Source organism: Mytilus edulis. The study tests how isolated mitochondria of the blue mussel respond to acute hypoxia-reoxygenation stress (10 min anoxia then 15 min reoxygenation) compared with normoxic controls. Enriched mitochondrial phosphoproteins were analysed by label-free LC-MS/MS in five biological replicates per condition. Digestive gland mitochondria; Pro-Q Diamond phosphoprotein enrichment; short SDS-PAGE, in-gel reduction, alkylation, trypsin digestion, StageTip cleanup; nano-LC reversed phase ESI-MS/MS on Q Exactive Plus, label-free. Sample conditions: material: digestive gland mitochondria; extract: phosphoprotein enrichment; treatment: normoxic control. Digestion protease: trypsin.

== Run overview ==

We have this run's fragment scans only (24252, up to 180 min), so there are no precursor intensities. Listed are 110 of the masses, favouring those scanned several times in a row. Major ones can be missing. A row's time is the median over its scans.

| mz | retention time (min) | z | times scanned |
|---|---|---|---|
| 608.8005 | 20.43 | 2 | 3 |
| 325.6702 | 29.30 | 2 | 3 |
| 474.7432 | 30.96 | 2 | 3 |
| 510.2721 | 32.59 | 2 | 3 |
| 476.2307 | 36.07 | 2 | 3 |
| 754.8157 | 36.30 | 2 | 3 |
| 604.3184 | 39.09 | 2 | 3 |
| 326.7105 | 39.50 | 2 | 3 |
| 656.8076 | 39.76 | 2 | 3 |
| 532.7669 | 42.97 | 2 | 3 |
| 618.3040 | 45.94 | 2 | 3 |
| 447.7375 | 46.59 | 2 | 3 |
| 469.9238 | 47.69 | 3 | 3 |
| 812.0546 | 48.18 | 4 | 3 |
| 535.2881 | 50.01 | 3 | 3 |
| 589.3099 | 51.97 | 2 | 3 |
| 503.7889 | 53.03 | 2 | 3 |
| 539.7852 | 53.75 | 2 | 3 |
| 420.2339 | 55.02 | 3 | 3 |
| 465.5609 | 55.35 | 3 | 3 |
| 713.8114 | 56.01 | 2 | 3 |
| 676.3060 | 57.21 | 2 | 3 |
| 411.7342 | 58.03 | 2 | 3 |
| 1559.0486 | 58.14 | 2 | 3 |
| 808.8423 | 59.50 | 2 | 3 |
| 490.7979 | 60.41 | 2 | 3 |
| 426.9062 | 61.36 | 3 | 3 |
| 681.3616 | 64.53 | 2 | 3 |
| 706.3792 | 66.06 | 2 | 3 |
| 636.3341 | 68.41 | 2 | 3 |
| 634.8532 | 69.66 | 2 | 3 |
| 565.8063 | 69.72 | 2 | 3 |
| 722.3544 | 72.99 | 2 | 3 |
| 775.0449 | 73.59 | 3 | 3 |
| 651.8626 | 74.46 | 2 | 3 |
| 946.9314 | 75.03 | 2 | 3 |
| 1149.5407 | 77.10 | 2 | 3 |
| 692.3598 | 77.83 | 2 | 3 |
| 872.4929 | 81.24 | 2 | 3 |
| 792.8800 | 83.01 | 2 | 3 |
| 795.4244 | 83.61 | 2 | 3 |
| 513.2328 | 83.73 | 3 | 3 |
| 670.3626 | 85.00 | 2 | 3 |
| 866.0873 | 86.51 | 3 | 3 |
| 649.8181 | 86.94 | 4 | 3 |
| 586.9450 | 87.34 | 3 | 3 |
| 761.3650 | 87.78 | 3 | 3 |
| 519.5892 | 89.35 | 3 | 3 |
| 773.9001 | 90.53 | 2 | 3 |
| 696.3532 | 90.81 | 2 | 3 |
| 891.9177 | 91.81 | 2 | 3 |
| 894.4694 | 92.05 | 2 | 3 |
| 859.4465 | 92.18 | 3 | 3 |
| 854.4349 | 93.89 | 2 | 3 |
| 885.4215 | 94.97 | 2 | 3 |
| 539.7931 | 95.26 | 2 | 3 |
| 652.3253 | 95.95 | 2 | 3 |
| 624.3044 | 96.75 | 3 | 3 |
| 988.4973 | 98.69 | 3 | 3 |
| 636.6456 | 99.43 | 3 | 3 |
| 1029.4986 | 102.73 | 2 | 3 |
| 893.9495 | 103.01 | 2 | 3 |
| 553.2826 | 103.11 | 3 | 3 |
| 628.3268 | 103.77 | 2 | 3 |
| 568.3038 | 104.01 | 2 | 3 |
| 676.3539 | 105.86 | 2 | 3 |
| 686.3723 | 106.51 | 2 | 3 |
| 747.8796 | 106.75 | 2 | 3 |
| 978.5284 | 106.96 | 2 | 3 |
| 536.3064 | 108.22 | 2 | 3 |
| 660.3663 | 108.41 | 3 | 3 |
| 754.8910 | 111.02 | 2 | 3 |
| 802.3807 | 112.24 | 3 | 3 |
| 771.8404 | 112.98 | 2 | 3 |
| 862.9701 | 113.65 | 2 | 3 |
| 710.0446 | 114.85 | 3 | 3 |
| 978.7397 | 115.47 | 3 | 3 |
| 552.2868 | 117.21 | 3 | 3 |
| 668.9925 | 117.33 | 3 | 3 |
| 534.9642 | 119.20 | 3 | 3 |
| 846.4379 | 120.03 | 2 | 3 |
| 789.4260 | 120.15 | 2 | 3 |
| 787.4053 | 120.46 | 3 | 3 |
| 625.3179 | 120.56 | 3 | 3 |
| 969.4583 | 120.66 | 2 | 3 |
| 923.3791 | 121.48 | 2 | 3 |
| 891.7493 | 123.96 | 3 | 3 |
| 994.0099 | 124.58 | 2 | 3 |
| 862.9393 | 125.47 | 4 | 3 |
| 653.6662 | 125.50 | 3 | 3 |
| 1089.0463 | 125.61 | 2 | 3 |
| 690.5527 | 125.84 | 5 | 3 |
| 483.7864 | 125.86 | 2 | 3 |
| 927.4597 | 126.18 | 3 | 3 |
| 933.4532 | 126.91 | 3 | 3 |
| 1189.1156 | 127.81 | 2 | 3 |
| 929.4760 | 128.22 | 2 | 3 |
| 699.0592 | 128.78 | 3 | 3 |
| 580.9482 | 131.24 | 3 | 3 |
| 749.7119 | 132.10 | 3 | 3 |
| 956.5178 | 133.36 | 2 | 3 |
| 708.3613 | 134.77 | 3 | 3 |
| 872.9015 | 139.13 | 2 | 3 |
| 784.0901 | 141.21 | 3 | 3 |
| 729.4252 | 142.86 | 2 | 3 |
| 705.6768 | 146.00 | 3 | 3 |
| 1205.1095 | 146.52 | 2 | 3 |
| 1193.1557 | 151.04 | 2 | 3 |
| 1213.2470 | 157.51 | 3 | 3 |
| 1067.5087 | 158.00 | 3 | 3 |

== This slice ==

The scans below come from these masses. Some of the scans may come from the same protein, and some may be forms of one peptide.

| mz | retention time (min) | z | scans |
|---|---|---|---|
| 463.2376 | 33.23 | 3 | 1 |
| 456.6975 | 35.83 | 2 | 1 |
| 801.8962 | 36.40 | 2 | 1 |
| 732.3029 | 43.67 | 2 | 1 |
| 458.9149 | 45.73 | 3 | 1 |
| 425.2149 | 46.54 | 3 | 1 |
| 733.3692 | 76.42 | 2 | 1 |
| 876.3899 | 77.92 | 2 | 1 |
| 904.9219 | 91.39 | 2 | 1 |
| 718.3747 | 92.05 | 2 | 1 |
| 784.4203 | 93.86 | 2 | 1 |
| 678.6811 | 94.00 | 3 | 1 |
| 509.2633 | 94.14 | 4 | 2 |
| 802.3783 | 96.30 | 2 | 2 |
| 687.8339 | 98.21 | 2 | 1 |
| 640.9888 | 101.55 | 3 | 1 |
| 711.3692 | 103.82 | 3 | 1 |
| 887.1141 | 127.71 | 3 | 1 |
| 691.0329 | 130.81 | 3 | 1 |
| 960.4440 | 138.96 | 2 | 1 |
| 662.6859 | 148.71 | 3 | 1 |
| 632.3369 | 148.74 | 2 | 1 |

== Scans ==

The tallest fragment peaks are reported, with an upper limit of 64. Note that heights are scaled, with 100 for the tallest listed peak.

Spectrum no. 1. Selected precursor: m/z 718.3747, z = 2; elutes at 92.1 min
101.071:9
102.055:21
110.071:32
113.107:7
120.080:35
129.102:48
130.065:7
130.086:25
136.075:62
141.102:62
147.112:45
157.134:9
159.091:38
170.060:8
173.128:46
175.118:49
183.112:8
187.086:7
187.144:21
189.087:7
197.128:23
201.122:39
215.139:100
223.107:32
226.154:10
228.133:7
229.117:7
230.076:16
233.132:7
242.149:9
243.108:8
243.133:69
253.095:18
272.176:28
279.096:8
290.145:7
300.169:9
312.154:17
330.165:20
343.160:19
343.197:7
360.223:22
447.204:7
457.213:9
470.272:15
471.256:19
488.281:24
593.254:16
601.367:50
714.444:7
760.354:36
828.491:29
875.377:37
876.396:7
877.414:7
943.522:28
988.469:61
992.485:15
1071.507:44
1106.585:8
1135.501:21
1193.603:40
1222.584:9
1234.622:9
Peak identities:
ion	m/z
y1	147.11
y3	360.22
y4	488.28
y5	601.37
y6	714.44
y7	828.49
y8	943.52
y9	1106.59
y10	1193.60
b2	243.13
b3	330.17
y1-H2O	129.10
y1-NH3	130.09
y3-NH3	343.20
y4-H2O	470.27
y4-NH3	471.26
b3-H2O	312.15
a2	215.14
int DNI	343.16
immonium Q	101.07
immonium E	102.06
immonium Y	136.08
Ranking:
  LESYDNILQNVK: very strong, 99%
From: EXOC1 (MEDL_20366, A0A8S3RHU5)
Likely also present: IWM(+15.99)LDNENLDR, charge 2, m/z 717.84; its peaks: y1 175.12, y2 290.15, b2 300.17, b3 447.20, y6 760.35, y7 875.38, y8 988.47, y9 1135.50

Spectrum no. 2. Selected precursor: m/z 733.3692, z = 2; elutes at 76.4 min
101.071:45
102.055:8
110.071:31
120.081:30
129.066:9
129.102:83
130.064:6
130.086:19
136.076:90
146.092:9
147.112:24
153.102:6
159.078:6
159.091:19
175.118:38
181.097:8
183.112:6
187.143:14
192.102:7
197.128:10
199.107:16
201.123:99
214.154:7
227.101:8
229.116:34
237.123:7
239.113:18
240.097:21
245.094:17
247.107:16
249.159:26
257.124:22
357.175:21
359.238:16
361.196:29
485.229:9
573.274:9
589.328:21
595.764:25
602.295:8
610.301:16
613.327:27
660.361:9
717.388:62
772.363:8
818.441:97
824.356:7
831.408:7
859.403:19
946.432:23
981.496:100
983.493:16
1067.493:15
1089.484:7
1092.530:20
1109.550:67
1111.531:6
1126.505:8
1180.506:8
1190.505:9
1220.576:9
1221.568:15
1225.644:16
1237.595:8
Peak identities:
ion	m/z
y1	175.12
y3	359.24
y5	589.33
y6	660.36
y7	717.39
y8	818.44
y9	981.50
y10	1109.55
y11	1237.60
b2	229.12
b3	357.18
b4	485.23
y10-NH3	1092.53
y11-NH3	1220.58
y11-H2O++	610.30
b8-H2O	859.40
b10-H2O	1089.48
a2	201.12
int GA	129.07
int QQ	257.12
immonium Q	101.07
immonium E	102.06
immonium Y	136.08
Ranking:
  DIQQYTGATEAIR: very strong, 99%
From: Protein FAM49 homolog,Protein FAM49A,Protein FAM49B (MEDL_47379, A0A8S3U1B7)

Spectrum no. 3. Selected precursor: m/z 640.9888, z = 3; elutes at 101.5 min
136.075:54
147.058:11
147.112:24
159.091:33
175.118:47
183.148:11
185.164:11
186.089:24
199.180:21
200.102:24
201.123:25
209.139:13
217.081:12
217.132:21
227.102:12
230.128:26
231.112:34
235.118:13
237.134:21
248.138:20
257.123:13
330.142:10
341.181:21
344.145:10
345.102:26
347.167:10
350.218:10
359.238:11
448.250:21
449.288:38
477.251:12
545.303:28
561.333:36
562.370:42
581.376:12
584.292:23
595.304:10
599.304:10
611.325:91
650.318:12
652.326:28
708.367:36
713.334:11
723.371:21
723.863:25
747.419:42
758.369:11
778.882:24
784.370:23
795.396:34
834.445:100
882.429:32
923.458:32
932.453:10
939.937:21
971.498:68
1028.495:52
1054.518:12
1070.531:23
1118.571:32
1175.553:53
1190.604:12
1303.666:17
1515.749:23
Peak identities:
ion	m/z
y1	175.12
y4	448.25
y5	561.33
y6	747.42
y7	834.45
y8	971.50
y9	1118.57
y10++	595.30
y11	1303.67
y11++	652.33
y13++	723.37
b3	347.17
y8-H2O++	477.25
b3-NH3	330.14
b6-H2O	599.30
b7-H2O	713.33
b8-H2O	784.37
b14-NH3++	778.88
a2	248.14
int AAN	257.12
immonium W	159.09
Ranking:
  QFAQAANAFHSWLTATR as its M+1 isotope: very strong, 99%
From: SPTA (MEDL_68699, A0A8S3VPR9)

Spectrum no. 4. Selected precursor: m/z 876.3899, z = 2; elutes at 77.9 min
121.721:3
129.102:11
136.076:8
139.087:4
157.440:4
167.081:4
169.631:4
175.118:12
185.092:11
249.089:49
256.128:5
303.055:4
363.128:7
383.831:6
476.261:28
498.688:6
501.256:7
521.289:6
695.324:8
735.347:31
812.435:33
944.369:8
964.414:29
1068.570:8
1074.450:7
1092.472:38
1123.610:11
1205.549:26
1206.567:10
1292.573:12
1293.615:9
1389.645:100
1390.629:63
Peak identities:
ion	m/z
y1	175.12
y5	735.35
y7	964.41
y8	1092.47
y9	1205.55
y10	1292.57
y11	1389.65
y11++	695.32
b2	249.09
b3	363.13
y8-H2O	1074.45
b2-CH4SO	185.09
immonium Y	136.08
Ranking:
  M(+15.99)TNPSIQNDFSYYR: very strong, 99%
From: Protein FAM49 homolog,Protein FAM49A,Protein FAM49B (MEDL_47379, A0A8S3U1B7)

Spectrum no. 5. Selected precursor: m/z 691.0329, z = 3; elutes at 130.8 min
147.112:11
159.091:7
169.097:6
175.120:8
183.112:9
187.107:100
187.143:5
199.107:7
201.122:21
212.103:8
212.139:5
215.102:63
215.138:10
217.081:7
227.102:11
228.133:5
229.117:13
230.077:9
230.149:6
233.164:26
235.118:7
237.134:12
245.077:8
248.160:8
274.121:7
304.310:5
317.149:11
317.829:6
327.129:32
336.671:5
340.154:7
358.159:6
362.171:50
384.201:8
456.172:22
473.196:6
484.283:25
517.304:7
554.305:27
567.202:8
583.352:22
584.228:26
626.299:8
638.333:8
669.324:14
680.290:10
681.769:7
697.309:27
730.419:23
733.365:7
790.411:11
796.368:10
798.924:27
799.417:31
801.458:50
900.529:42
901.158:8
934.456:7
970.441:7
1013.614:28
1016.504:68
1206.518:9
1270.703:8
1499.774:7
Peak identities:
ion	m/z
y1	147.11
y2	248.16
y4	484.28
y5	583.35
y6	730.42
y7	801.46
y8	900.53
y9	1013.61
y11	1270.70
y13	1499.77
y14++	798.92
b2	215.10
b3	362.17
y2-H2O	230.15
y14-NH3++	790.41
b5-H2O	554.31
b6-NH3	669.32
a2	187.11
int VT-H2O	183.11
int VT	201.12
int PN	212.10
int DE-CO	217.08
int ND	230.08
int VH	237.13
int DE	245.08
int PND	327.13
int FVH	384.20
int PNDE	456.17
int PNDEQ	584.23
int PNDEQL	697.31
Ranking:
  DVFLPNDEQLVAFVHVTK: very strong, 99%
From: EXOC1 (MEDL_20366, A0A8S3RHU5)

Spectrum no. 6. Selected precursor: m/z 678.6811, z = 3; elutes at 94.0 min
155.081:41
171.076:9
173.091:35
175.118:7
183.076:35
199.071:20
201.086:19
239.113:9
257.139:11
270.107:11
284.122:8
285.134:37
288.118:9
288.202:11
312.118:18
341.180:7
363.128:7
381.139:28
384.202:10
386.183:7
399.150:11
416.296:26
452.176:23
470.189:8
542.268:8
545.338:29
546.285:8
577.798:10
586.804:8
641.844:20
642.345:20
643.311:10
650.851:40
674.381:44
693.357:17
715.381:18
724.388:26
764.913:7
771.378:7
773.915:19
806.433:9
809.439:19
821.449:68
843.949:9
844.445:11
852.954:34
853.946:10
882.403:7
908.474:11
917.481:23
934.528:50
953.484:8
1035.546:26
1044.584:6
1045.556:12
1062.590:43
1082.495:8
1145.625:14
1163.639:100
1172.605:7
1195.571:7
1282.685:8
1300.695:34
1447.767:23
Peak identities:
ion	m/z
y3	416.30
y4	545.34
y5	674.38
y6	821.45
y7	934.53
y8	1062.59
y9	1163.64
y10	1300.70
y10++	650.85
y11	1447.77
y11++	724.39
y12++	773.92
y13++	809.44
y14++	852.95
y15++	917.48
b2	201.09
y8-H2O	1044.58
y8-NH3	1045.56
y9-H2O	1145.63
y10-H2O	1282.69
y10-H2O++	641.84
y10-NH3++	642.35
y11-H2O++	715.38
y12-H2O++	764.91
y14-H2O++	843.95
y14-NH3++	844.45
y15-H2O++	908.47
b2-H2O	183.08
b3-H2O	312.12
b4-H2O	399.15
b5-H2O	470.19
b10-H2O	1082.50
b11-H2O	1195.57
a2	173.09
int HT	239.11
int FH-CO	257.14
int AES-H2O	270.11
int FH	285.13
int AES	288.12
int VFH	384.20
int FHT	386.18
Ranking:
  EAESAVFHTQLFEELRK: very strong, 99%
From: Pyruvate kinase (MEDL_53070, A0A8S3U4G4)

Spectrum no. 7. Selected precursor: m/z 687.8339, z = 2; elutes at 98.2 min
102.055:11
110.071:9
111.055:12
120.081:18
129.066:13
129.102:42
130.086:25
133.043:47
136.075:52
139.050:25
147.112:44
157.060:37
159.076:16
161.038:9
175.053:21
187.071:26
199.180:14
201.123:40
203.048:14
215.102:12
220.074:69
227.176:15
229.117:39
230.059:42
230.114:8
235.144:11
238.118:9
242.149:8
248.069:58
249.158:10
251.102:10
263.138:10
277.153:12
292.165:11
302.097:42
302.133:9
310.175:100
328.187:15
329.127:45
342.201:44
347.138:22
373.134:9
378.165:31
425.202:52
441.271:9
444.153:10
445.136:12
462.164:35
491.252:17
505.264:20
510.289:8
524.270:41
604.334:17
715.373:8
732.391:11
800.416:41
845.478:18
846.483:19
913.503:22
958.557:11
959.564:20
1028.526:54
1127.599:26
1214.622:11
Peak identities:
ion	m/z
y1	147.11
y2	310.18
y3	425.20
y4	524.27
y6	800.42
y7	913.50
y8	1028.53
y9	1127.60
y10	1214.62
b2	248.07
b3	347.14
b4	462.16
y1-H2O	129.10
y1-NH3	130.09
y2-H2O	292.17
b2-H2O	230.06
b3-H2O	329.13
b4-H2O	444.15
a1	133.04
a2	220.07
int LL-CO	199.18
int DL-CO	201.12
int VD	215.10
int LL	227.18
int DL	229.12
int YV-CO	235.14
int LY-CO	249.16
int YV	263.14
int LY	277.15
int SVD	302.13
int VDL	328.19
int DLL	342.20
int YVD	378.17
int VDLL	441.27
int LYVD	491.25
int DLLY	505.26
immonium Y	136.08
Ranking:
  C(+57.02)SVDLLYVDYK: very strong, 99%
From: Pyruvate kinase (MEDL_53070, A0A8S3U4G4)

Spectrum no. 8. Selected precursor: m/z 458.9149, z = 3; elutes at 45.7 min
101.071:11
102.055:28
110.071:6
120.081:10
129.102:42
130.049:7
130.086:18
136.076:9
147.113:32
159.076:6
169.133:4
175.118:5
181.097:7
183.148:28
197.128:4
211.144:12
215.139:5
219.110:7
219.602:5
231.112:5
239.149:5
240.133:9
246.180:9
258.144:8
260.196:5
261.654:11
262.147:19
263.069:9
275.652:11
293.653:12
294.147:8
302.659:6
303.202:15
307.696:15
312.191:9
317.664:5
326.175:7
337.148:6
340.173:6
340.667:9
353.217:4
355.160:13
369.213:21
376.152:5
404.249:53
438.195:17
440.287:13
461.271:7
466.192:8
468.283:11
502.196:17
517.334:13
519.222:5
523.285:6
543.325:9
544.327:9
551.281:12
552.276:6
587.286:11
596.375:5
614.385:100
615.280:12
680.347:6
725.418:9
Peak identities:
ion	m/z
y1	147.11
y2	246.18
y3	303.20
y4	404.25
y5	517.33
y6	614.39
y6++	307.70
b4	519.22
y1-H2O	129.10
y1-NH3	130.09
y6-H2O	596.38
y7-H2O	725.42
y10-NH3++	551.28
b2-H2O	239.15
b2-NH3	240.13
b2-H2O++	120.08
b3-NH3	355.16
b4-NH3	502.20
b5-NH3	615.28
a1	101.07
int TG	159.08
int PI-CO	183.15
int IT-H2O	197.13
int PI	211.14
int IT	215.14
int TGV	258.14
int DM(+15.99)	263.07
int PIT	312.19
int PITG	369.21
int DM(+15.99)L	376.15
int PITGV	468.28
immonium E	102.06
Ranking:
  QKDM(+15.99)LEPITGVK: very strong, 99%
From: Pyruvate kinase (MEDL_53070, A0A8S3U4G4)

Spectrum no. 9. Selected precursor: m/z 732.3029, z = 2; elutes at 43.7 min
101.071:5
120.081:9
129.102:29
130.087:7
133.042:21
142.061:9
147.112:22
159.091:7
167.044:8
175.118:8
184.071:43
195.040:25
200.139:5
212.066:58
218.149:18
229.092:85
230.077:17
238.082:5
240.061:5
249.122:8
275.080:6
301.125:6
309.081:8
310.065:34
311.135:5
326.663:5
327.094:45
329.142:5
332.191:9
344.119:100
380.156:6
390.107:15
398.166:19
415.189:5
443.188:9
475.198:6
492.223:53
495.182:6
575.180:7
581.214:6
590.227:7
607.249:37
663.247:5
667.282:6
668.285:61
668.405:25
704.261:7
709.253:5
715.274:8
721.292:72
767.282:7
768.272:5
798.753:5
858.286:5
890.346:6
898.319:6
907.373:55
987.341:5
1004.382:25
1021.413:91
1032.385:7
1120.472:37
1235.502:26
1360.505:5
Peak identities:
ion	m/z
y1	147.11
y2	218.15
y3	332.19
y4	492.22
y5	607.25
y6	721.29
y7	907.37
y8	1021.41
y9	1120.47
y10	1235.50
b2	229.09
b3	344.12
b4	443.19
y1-H2O	129.10
y1-NH3	130.09
y2-H2O	200.14
y4-NH3	475.20
y5-NH3	590.23
y6-NH3	704.26
y7-NH3	890.35
y8-NH3	1004.38
b2-NH3	212.07
b3-NH3	327.09
a4	415.19
int ND	230.08
int C(+57.02)N	275.08
int NDV	329.14
int NDC(+57.02)	390.11
immonium C(cam)	133.04
immonium W	159.09
Ranking:
  NNDVNWNDC(+57.02)NAK: very strong, 99%
From: KDM8 (MEDL_11189, A0A8S3QSZ6)

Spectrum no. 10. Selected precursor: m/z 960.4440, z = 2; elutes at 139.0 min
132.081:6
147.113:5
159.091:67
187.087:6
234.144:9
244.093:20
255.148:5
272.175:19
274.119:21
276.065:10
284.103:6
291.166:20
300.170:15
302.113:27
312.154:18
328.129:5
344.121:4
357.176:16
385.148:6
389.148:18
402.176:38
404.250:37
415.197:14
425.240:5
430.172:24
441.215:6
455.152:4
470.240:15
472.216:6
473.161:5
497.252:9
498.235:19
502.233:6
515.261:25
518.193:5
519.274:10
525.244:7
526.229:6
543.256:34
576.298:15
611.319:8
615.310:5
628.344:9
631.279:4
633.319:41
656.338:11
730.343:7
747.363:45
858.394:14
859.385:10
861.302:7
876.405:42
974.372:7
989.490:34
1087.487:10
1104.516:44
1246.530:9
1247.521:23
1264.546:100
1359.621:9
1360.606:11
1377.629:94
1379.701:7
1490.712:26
Peak identities:
ion	m/z
y1	147.11
y2	234.14
y3	291.17
y4	404.25
y5	519.27
y6	576.30
y7	633.32
y8	747.36
y9	876.41
y10	989.49
y11	1104.52
y12	1264.55
y13	1377.63
y14	1490.71
b3	244.09
b4	430.17
b5	543.26
b6	656.34
y7-H2O	615.31
y8-NH3	730.34
y9-H2O	858.39
y9-NH3	859.39
y11-NH3	1087.49
y12-H2O	1246.53
y12-NH3	1247.52
y13-H2O	1359.62
y13-NH3	1360.61
b5-H2O	525.24
a4	402.18
a5	515.26
a6	628.34
int WL-CO	272.18
int DW-CO	274.12
int C(+57.02)D	276.07
int WL	300.17
int DW	302.11
int NGGD	344.12
int IEN	357.18
int LC(+57.02)D	389.15
int DWL	415.20
int LLC(+57.02)D	502.23
int C(+57.02)DIE	518.19
immonium W	159.09
Ranking:
  GADWLLC(+57.02)DIENGGDLGSK: very strong, 99%
From: Pyruvate kinase (MEDL_53070, A0A8S3U4G4)

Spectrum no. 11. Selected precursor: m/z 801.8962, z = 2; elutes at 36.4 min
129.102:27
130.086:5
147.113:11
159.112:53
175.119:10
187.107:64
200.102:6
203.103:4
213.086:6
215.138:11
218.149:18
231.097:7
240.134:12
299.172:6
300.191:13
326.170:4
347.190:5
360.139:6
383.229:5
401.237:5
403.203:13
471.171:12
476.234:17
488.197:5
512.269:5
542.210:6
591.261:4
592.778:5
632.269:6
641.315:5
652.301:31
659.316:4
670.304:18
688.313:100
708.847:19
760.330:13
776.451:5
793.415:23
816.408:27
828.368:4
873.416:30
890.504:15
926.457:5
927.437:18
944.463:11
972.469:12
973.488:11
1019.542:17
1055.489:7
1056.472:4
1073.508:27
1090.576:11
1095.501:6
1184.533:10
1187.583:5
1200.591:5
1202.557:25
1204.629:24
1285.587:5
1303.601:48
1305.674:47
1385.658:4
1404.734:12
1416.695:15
Peak identities: no assignments
Ranking: not identified
Several fragments fit a peptide of similar m/z: QAVTNAENTLSATKR, charge 2, m/z 802.43; its peaks: y1 175.12, b2 200.10, b3 299.17, y8 890.50, y9 1019.54, b12 1200.59, y11 1204.63, y12 1305.67

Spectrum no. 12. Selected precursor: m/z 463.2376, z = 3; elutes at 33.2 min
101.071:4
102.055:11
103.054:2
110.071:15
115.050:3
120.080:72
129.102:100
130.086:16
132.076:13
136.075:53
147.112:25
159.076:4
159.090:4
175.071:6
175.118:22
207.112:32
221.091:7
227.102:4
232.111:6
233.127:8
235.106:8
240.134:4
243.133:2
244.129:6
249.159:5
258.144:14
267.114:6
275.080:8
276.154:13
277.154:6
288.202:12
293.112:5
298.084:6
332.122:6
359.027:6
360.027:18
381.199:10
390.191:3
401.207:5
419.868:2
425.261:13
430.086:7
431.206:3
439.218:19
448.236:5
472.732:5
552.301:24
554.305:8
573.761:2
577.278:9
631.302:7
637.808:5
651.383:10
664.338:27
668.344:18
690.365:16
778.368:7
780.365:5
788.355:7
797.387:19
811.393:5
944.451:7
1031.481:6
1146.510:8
Peak identities:
ion	m/z
y1	175.12
y2	288.20
y3	425.26
y4	554.31
y5	668.34
y6	797.39
y7	944.45
y7++	472.73
y8	1031.48
y9	1146.51
y9++	573.76
y10++	637.81
y6-NH3	780.37
y6-H2O++	390.19
immonium E	102.06
immonium H	110.07
immonium F	120.08
Ranking:
  IKDSFENEHIR: very strong, 99%
From: TOR1AIP (MEDL_7376, A0A8S3Q991)

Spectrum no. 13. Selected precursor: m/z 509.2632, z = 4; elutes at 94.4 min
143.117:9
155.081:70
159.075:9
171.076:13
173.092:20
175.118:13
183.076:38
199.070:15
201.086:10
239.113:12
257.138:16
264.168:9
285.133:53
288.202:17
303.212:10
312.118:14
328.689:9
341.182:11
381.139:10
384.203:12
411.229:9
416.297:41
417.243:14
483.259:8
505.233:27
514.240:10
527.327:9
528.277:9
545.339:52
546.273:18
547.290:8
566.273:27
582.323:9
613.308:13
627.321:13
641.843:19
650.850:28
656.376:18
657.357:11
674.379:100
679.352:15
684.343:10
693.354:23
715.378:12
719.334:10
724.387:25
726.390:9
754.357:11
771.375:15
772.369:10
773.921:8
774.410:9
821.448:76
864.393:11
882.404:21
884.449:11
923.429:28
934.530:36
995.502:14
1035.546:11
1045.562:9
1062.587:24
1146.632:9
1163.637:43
The same neutral mass as scan 6, at another charge and at about the same time. Shared peaks include that scan's y5, y6, y7, y8, y9, y10++, y11++ and y12++.
Peak identities:
ion	m/z
y2	303.21
y3	416.30
y4	545.34
y5	674.38
y6	821.45
y6++	411.23
y7	934.53
y8	1062.59
y9	1163.64
y9++	582.32
y10++	650.85
y11++	724.39
y11+++	483.26
y12++	773.92
b2	201.09
y4-H2O	527.33
y4-H2O++	264.17
y5-H2O	656.38
y5-NH3	657.36
y5-H2O++	328.69
y8-NH3	1045.56
y10-H2O++	641.84
y11-H2O++	715.38
b2-H2O	183.08
b3-H2O	312.12
a2	173.09
int SA	159.08
int HT	239.11
int FH-CO	257.14
int FH	285.13
int VFH	384.20
int FHTQ	514.24
int EELR	528.28
Ranking:
  EAESAVFHTQLFEELRK: very strong, 99%
From: Pyruvate kinase (MEDL_53070, A0A8S3U4G4)

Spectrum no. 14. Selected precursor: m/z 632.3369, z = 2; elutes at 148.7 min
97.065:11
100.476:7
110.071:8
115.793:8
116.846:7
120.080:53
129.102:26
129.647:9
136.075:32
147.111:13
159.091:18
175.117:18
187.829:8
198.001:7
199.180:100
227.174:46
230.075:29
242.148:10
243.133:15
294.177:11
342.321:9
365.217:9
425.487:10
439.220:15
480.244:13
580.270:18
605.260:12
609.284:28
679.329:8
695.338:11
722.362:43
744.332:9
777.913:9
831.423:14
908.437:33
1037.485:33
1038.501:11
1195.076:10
Peak identities:
ion	m/z
y1	147.11
y2	294.18
y3	365.22
y4	480.24
y5	609.28
y6	722.36
y7	908.44
y8	1037.49
b2	227.17
y1-H2O	129.10
a2	199.18
int LE	243.13
immonium F	120.08
immonium W	159.09
Ranking:
  LLEWLEDAFK: very strong, 99%
From: USP25 (MEDL_41795, A0A8S3T5Y5)

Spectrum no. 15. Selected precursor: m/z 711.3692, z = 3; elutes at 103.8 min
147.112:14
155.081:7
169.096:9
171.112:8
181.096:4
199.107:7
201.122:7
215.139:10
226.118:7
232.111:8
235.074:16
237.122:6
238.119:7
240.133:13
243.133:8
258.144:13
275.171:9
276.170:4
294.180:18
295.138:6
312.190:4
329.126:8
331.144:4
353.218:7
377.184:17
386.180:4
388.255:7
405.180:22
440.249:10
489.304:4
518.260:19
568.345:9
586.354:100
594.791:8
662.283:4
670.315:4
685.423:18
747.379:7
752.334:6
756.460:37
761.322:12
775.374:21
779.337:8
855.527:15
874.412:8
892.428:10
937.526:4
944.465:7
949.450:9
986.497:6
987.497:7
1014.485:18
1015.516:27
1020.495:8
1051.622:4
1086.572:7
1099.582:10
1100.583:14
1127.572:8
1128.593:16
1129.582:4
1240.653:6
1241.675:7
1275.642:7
Peak identities:
ion	m/z
y1	147.11
y2	275.17
y3	388.26
y4	489.30
y5	586.35
y6	685.42
y7	756.46
y8	855.53
b2	235.07
b4	405.18
b5	518.26
b7	779.34
b8	892.43
b9	949.45
y2-NH3	258.14
y5-H2O	568.35
b8-H2O	874.41
a4	377.18
int GP	155.08
int PA	169.10
int GI	171.11
int PT-H2O	181.10
int PT	199.11
int TI	215.14
int GPA	226.12
int PTL-H2O	294.18
int PTL	312.19
int PAC(+57.02)	329.13
int AC(+57.02)V	331.14
int PTLQ	440.25
Ranking:
  M(+15.99)SGIIC(+57.02)TIGPAC(+57.02)VAVPTLQK: very strong, 99%
From: Pyruvate kinase (MEDL_53070, A0A8S3U4G4)

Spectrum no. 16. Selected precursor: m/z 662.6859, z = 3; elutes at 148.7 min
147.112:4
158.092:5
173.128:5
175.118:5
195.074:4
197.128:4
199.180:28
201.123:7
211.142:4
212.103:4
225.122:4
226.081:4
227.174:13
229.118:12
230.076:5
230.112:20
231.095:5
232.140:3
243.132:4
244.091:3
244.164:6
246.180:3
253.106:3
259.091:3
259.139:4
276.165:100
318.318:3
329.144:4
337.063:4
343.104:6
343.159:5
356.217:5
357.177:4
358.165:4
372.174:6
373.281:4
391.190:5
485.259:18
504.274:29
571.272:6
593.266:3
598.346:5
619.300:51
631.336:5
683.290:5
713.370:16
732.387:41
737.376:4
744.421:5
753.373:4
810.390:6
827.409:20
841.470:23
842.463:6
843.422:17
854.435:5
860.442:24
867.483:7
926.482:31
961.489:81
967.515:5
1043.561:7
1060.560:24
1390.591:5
Peak identities:
ion	m/z
y1	175.12
y2	276.17
y3	391.19
y4	504.27
y5	619.30
y6	732.39
y7	860.44
y8	961.49
y9	1060.56
b2	227.17
b3	356.22
b4	485.26
b5	598.35
b6	713.37
b7	827.41
b8	926.48
y1-NH3	158.09
y2-NH3	259.14
y7-NH3	843.42
b7-NH3	810.39
a2	199.18
int VT-CO	173.13
int VT	201.12
int TQ-H2O	212.10
int LE-H2O	225.12
int LD	229.12
int DN	230.08
int TQ	230.11
int EE-CO	231.10
int LE	243.13
int EE	259.09
int DNV	329.14
int LDN	343.16
int QLD	357.18
int LEE	372.17
Ranking:
  LLEELDNVVTQLDLDTR: very strong, 99%
From: EXOC1 (MEDL_20366, A0A8S3RHU5)

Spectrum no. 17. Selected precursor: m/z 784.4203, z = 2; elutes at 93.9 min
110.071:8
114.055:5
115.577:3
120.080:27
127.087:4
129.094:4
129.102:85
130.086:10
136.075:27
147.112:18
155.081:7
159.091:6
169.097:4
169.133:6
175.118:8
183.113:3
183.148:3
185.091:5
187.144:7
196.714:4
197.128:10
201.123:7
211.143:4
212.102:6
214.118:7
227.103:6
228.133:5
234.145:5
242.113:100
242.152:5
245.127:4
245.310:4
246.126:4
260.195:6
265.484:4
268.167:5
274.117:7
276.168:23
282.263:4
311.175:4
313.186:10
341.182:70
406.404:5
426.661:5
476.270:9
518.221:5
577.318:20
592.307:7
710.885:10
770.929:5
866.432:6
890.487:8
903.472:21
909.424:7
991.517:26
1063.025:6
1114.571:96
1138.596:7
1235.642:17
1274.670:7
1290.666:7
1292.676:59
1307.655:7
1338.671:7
Peak identities:
ion	m/z
y1	147.11
y2	260.20
y4	476.27
y8	890.49
y10	1138.60
y11	1235.64
y12	1292.68
y13++	710.89
b2	276.17
b5	577.32
b9	991.52
y1-H2O	129.10
y1-NH3	130.09
y12-H2O	1274.67
immonium F	120.08
Ranking:
  FKGPFTDVVTSELK: very strong, 99%
From: VAPA (MEDL_3446, A0A8S3PYA0)

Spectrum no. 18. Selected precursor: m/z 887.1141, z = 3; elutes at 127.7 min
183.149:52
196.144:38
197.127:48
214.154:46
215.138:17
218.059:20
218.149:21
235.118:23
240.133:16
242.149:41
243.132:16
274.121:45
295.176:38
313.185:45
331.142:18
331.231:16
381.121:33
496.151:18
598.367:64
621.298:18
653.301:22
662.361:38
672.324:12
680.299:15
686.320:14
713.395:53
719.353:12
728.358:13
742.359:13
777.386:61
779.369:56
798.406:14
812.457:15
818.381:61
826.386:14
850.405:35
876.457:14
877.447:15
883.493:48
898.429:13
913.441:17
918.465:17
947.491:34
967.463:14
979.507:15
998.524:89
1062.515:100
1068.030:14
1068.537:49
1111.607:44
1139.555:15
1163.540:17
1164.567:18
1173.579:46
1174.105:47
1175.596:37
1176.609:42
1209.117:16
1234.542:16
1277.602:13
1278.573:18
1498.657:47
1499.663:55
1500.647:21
Peak identities:
ion	m/z
y6	662.36
y7	777.39
y8	876.46
y9	947.49
y10	1062.52
y11	1175.60
b2	243.13
b6	680.30
b7	779.37
b8	850.41
b14++	798.41
y6-CH4SO	598.37
y8-CH4SO	812.46
y9-CH4SO	883.49
y10-CH4SO	998.52
y11-CH4SO	1111.61
a2	215.14
y11 M+1	1176.61
Ranking:
  IENHEGVAKFDEILDAVDGIM(+15.99)VAR as its M+2 isotope: strong, 90%
From: Pyruvate kinase (MEDL_53070, A0A8S3U4G4)

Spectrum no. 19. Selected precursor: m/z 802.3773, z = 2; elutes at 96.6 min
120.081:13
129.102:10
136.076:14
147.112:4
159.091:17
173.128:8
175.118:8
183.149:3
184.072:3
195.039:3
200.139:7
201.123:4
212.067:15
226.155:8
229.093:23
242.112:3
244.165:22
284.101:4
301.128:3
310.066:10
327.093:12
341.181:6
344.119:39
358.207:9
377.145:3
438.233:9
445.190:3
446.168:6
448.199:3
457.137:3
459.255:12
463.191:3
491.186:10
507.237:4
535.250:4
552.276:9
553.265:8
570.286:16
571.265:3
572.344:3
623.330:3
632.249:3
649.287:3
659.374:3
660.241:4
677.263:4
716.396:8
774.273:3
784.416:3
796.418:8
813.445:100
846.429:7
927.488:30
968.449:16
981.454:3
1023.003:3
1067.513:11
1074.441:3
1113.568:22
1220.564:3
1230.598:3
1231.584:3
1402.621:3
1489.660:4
Peak identities:
ion	m/z
y1	147.11
y2	244.17
y3	358.21
y4	459.26
y5	572.34
y6	659.37
y7	716.40
y8	813.45
y9	927.49
y10	1113.57
b2	229.09
b3	344.12
b4	491.19
b5	677.26
y1-H2O	129.10
y2-H2O	226.16
y3-NH3	341.18
y8-NH3	796.42
b2-NH3	212.07
b3-NH3	327.09
b5-NH3	660.24
b6-NH3	774.27
a4	463.19
int SL-CO	173.13
int SL	201.12
int PGS	242.11
int WN	301.13
int NDF	377.15
int FWN	448.20
int PGSLTN	570.29
immonium F	120.08
immonium W	159.09
Ranking:
  NNDFWNPGSLTNPK: very strong, 99%
From: Protein sleepless (MEDL_60215, A0A8S3V218)

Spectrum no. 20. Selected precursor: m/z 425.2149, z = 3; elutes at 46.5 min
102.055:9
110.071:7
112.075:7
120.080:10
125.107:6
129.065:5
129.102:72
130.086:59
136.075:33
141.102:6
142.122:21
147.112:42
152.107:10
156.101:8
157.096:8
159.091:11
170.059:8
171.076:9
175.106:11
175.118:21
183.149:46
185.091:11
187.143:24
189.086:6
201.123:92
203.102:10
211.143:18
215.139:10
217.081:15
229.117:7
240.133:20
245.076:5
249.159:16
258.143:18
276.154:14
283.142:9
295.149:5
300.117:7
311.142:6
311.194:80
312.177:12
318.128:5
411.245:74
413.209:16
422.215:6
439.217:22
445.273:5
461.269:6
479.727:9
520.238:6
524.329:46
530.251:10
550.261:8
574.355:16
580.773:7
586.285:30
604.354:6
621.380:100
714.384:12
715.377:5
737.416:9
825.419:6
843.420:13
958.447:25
Peak identities:
ion	m/z
y1	147.11
y2	276.15
y3	439.22
y4	586.29
y5	714.38
y6	843.42
y6++	422.22
y7	958.45
y7++	479.73
y8++	530.25
y9++	580.77
b2	215.14
y1-H2O	129.10
y1-NH3	130.09
y2-H2O	258.14
y6-H2O	825.42
a2	187.14
int TTD-H2O	300.12
int TTD	318.13
int DEKF	520.24
immonium E	102.06
immonium F	120.08
immonium Y	136.08
Ranking:
  LTTDEKFYEK: very strong, 99%
From: Pyruvate kinase (MEDL_53070, A0A8S3U4G4)

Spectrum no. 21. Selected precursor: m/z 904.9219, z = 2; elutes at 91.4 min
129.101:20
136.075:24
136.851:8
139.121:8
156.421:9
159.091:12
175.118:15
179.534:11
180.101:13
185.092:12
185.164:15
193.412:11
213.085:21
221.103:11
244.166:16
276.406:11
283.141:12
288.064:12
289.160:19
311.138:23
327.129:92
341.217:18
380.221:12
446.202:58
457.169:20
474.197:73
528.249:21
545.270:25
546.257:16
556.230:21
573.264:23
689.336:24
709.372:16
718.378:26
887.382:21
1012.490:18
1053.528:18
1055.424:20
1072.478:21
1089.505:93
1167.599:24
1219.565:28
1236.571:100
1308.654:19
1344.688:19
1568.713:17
Peak identities: no assignments
Ranking: unknown

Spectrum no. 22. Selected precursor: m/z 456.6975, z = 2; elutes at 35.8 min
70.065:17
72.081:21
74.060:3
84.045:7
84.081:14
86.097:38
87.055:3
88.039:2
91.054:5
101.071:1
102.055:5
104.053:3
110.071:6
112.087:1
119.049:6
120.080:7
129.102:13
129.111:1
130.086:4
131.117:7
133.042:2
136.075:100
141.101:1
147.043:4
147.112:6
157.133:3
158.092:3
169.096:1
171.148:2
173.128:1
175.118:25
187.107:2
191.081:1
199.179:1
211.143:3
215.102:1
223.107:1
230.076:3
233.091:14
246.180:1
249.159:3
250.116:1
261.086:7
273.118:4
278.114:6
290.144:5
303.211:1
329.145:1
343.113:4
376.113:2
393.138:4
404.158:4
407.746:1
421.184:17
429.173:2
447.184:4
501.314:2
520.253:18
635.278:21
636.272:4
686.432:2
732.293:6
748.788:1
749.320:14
Peak identities:
ion	m/z
y1	175.12
y2	290.14
y3	421.18
y4	520.25
y5	635.28
y6	749.32
b2	278.11
b3	393.14
y1-NH3	158.09
y2-NH3	273.12
y3-NH3	404.16
y6-NH3	732.29
b2-NH3	261.09
b3-NH3	376.11
a2	250.12
int DV-CO	187.11
int DV	215.10
int ND	230.08
int NDV	329.15
immonium V	72.08
immonium N	87.06
immonium D	88.04
immonium M	104.05
immonium R-NH3	112.09
immonium R	129.11
immonium Y	136.08
Ranking:
  YNDVMDR: very strong, 99%
From: SPTA (MEDL_68699, A0A8S3VPR9)

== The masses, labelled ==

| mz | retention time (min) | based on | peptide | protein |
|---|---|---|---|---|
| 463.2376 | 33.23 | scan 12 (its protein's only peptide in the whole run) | IKDSFENEHIR | TOR1AIP (A0A8S3Q991) (rests on one peptide) |
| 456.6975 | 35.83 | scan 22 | YNDVMDR | SPTA (A0A8S3VPR9) |
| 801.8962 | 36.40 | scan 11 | not assigned | - |
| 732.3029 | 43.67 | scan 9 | NNDVNWNDC(+57.02)NAK | KDM8 (A0A8S3QSZ6) |
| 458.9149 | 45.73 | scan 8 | QKDM(+15.99)LEPITGVK | Pyruvate kinase (A0A8S3U4G4) |
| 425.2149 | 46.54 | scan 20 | LTTDEKFYEK | Pyruvate kinase (A0A8S3U4G4) |
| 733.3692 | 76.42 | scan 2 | DIQQYTGATEAIR | Protein FAM49 homolog,Protein FAM49A,Protein FAM49B (A0A8S3U1B7) |
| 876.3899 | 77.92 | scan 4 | M(+15.99)TNPSIQNDFSYYR | Protein FAM49 homolog,Protein FAM49A,Protein FAM49B (A0A8S3U1B7) |
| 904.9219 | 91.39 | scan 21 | not assigned | - |
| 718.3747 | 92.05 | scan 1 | LESYDNILQNVK | EXOC1 (A0A8S3RHU5) |
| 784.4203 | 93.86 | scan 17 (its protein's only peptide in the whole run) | FKGPFTDVVTSELK | VAPA (A0A8S3PYA0) (rests on one peptide) |
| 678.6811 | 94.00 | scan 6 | EAESAVFHTQLFEELRK | Pyruvate kinase (A0A8S3U4G4) |
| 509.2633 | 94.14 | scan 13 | EAESAVFHTQLFEELRK | Pyruvate kinase (A0A8S3U4G4) |
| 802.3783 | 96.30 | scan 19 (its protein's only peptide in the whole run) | NNDFWNPGSLTNPK | Protein sleepless (A0A8S3V218) (rests on one peptide) |
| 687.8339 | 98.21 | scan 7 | C(+57.02)SVDLLYVDYK | Pyruvate kinase (A0A8S3U4G4) |
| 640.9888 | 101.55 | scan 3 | QFAQAANAFHSWLTATR as its M+1 isotope | SPTA (A0A8S3VPR9) |
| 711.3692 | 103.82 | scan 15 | M(+15.99)SGIIC(+57.02)TIGPAC(+57.02)VAVPTLQK | Pyruvate kinase (A0A8S3U4G4) |
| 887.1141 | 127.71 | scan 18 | IENHEGVAKFDEILDAVDGIM(+15.99)VAR as its M+2 isotope | Pyruvate kinase (A0A8S3U4G4) |
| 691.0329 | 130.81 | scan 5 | DVFLPNDEQLVAFVHVTK | EXOC1 (A0A8S3RHU5) |
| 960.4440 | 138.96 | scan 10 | GADWLLC(+57.02)DIENGGDLGSK | Pyruvate kinase (A0A8S3U4G4) |
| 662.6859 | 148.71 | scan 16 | LLEELDNVVTQLDLDTR | EXOC1 (A0A8S3RHU5) |
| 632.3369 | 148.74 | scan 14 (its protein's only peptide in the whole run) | LLEWLEDAFK | USP25 (A0A8S3T5Y5) (rests on one peptide) |

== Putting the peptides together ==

- Scans 1, 5 and 16: 3 peptides of EXOC1 (MEDL_20366, A0A8S3RHU5). These scans cover residues 43-60, 269-280 and 303-319 of its 591 residues.
- Scans 2 and 4: 2 peptides of Protein FAM49 homolog,Protein FAM49A,Protein FAM49B (MEDL_47379, A0A8S3U1B7). These scans cover residues 43-55 and 138-151 of its 317 residues.
- Scans 3 and 22: 2 peptides of SPTA (MEDL_68699, A0A8S3VPR9). These scans cover residues 122-128 and 258-274 of its 515 residues.
- Scans 6, 7, 8, 10, 13, 15, 18 and 20: 7 peptides of Pyruvate kinase (MEDL_53070, A0A8S3U4G4). These scans cover residues 170-189, 264-284, 311-328, 393-416, 455-471 and 606-617 of its 651 residues.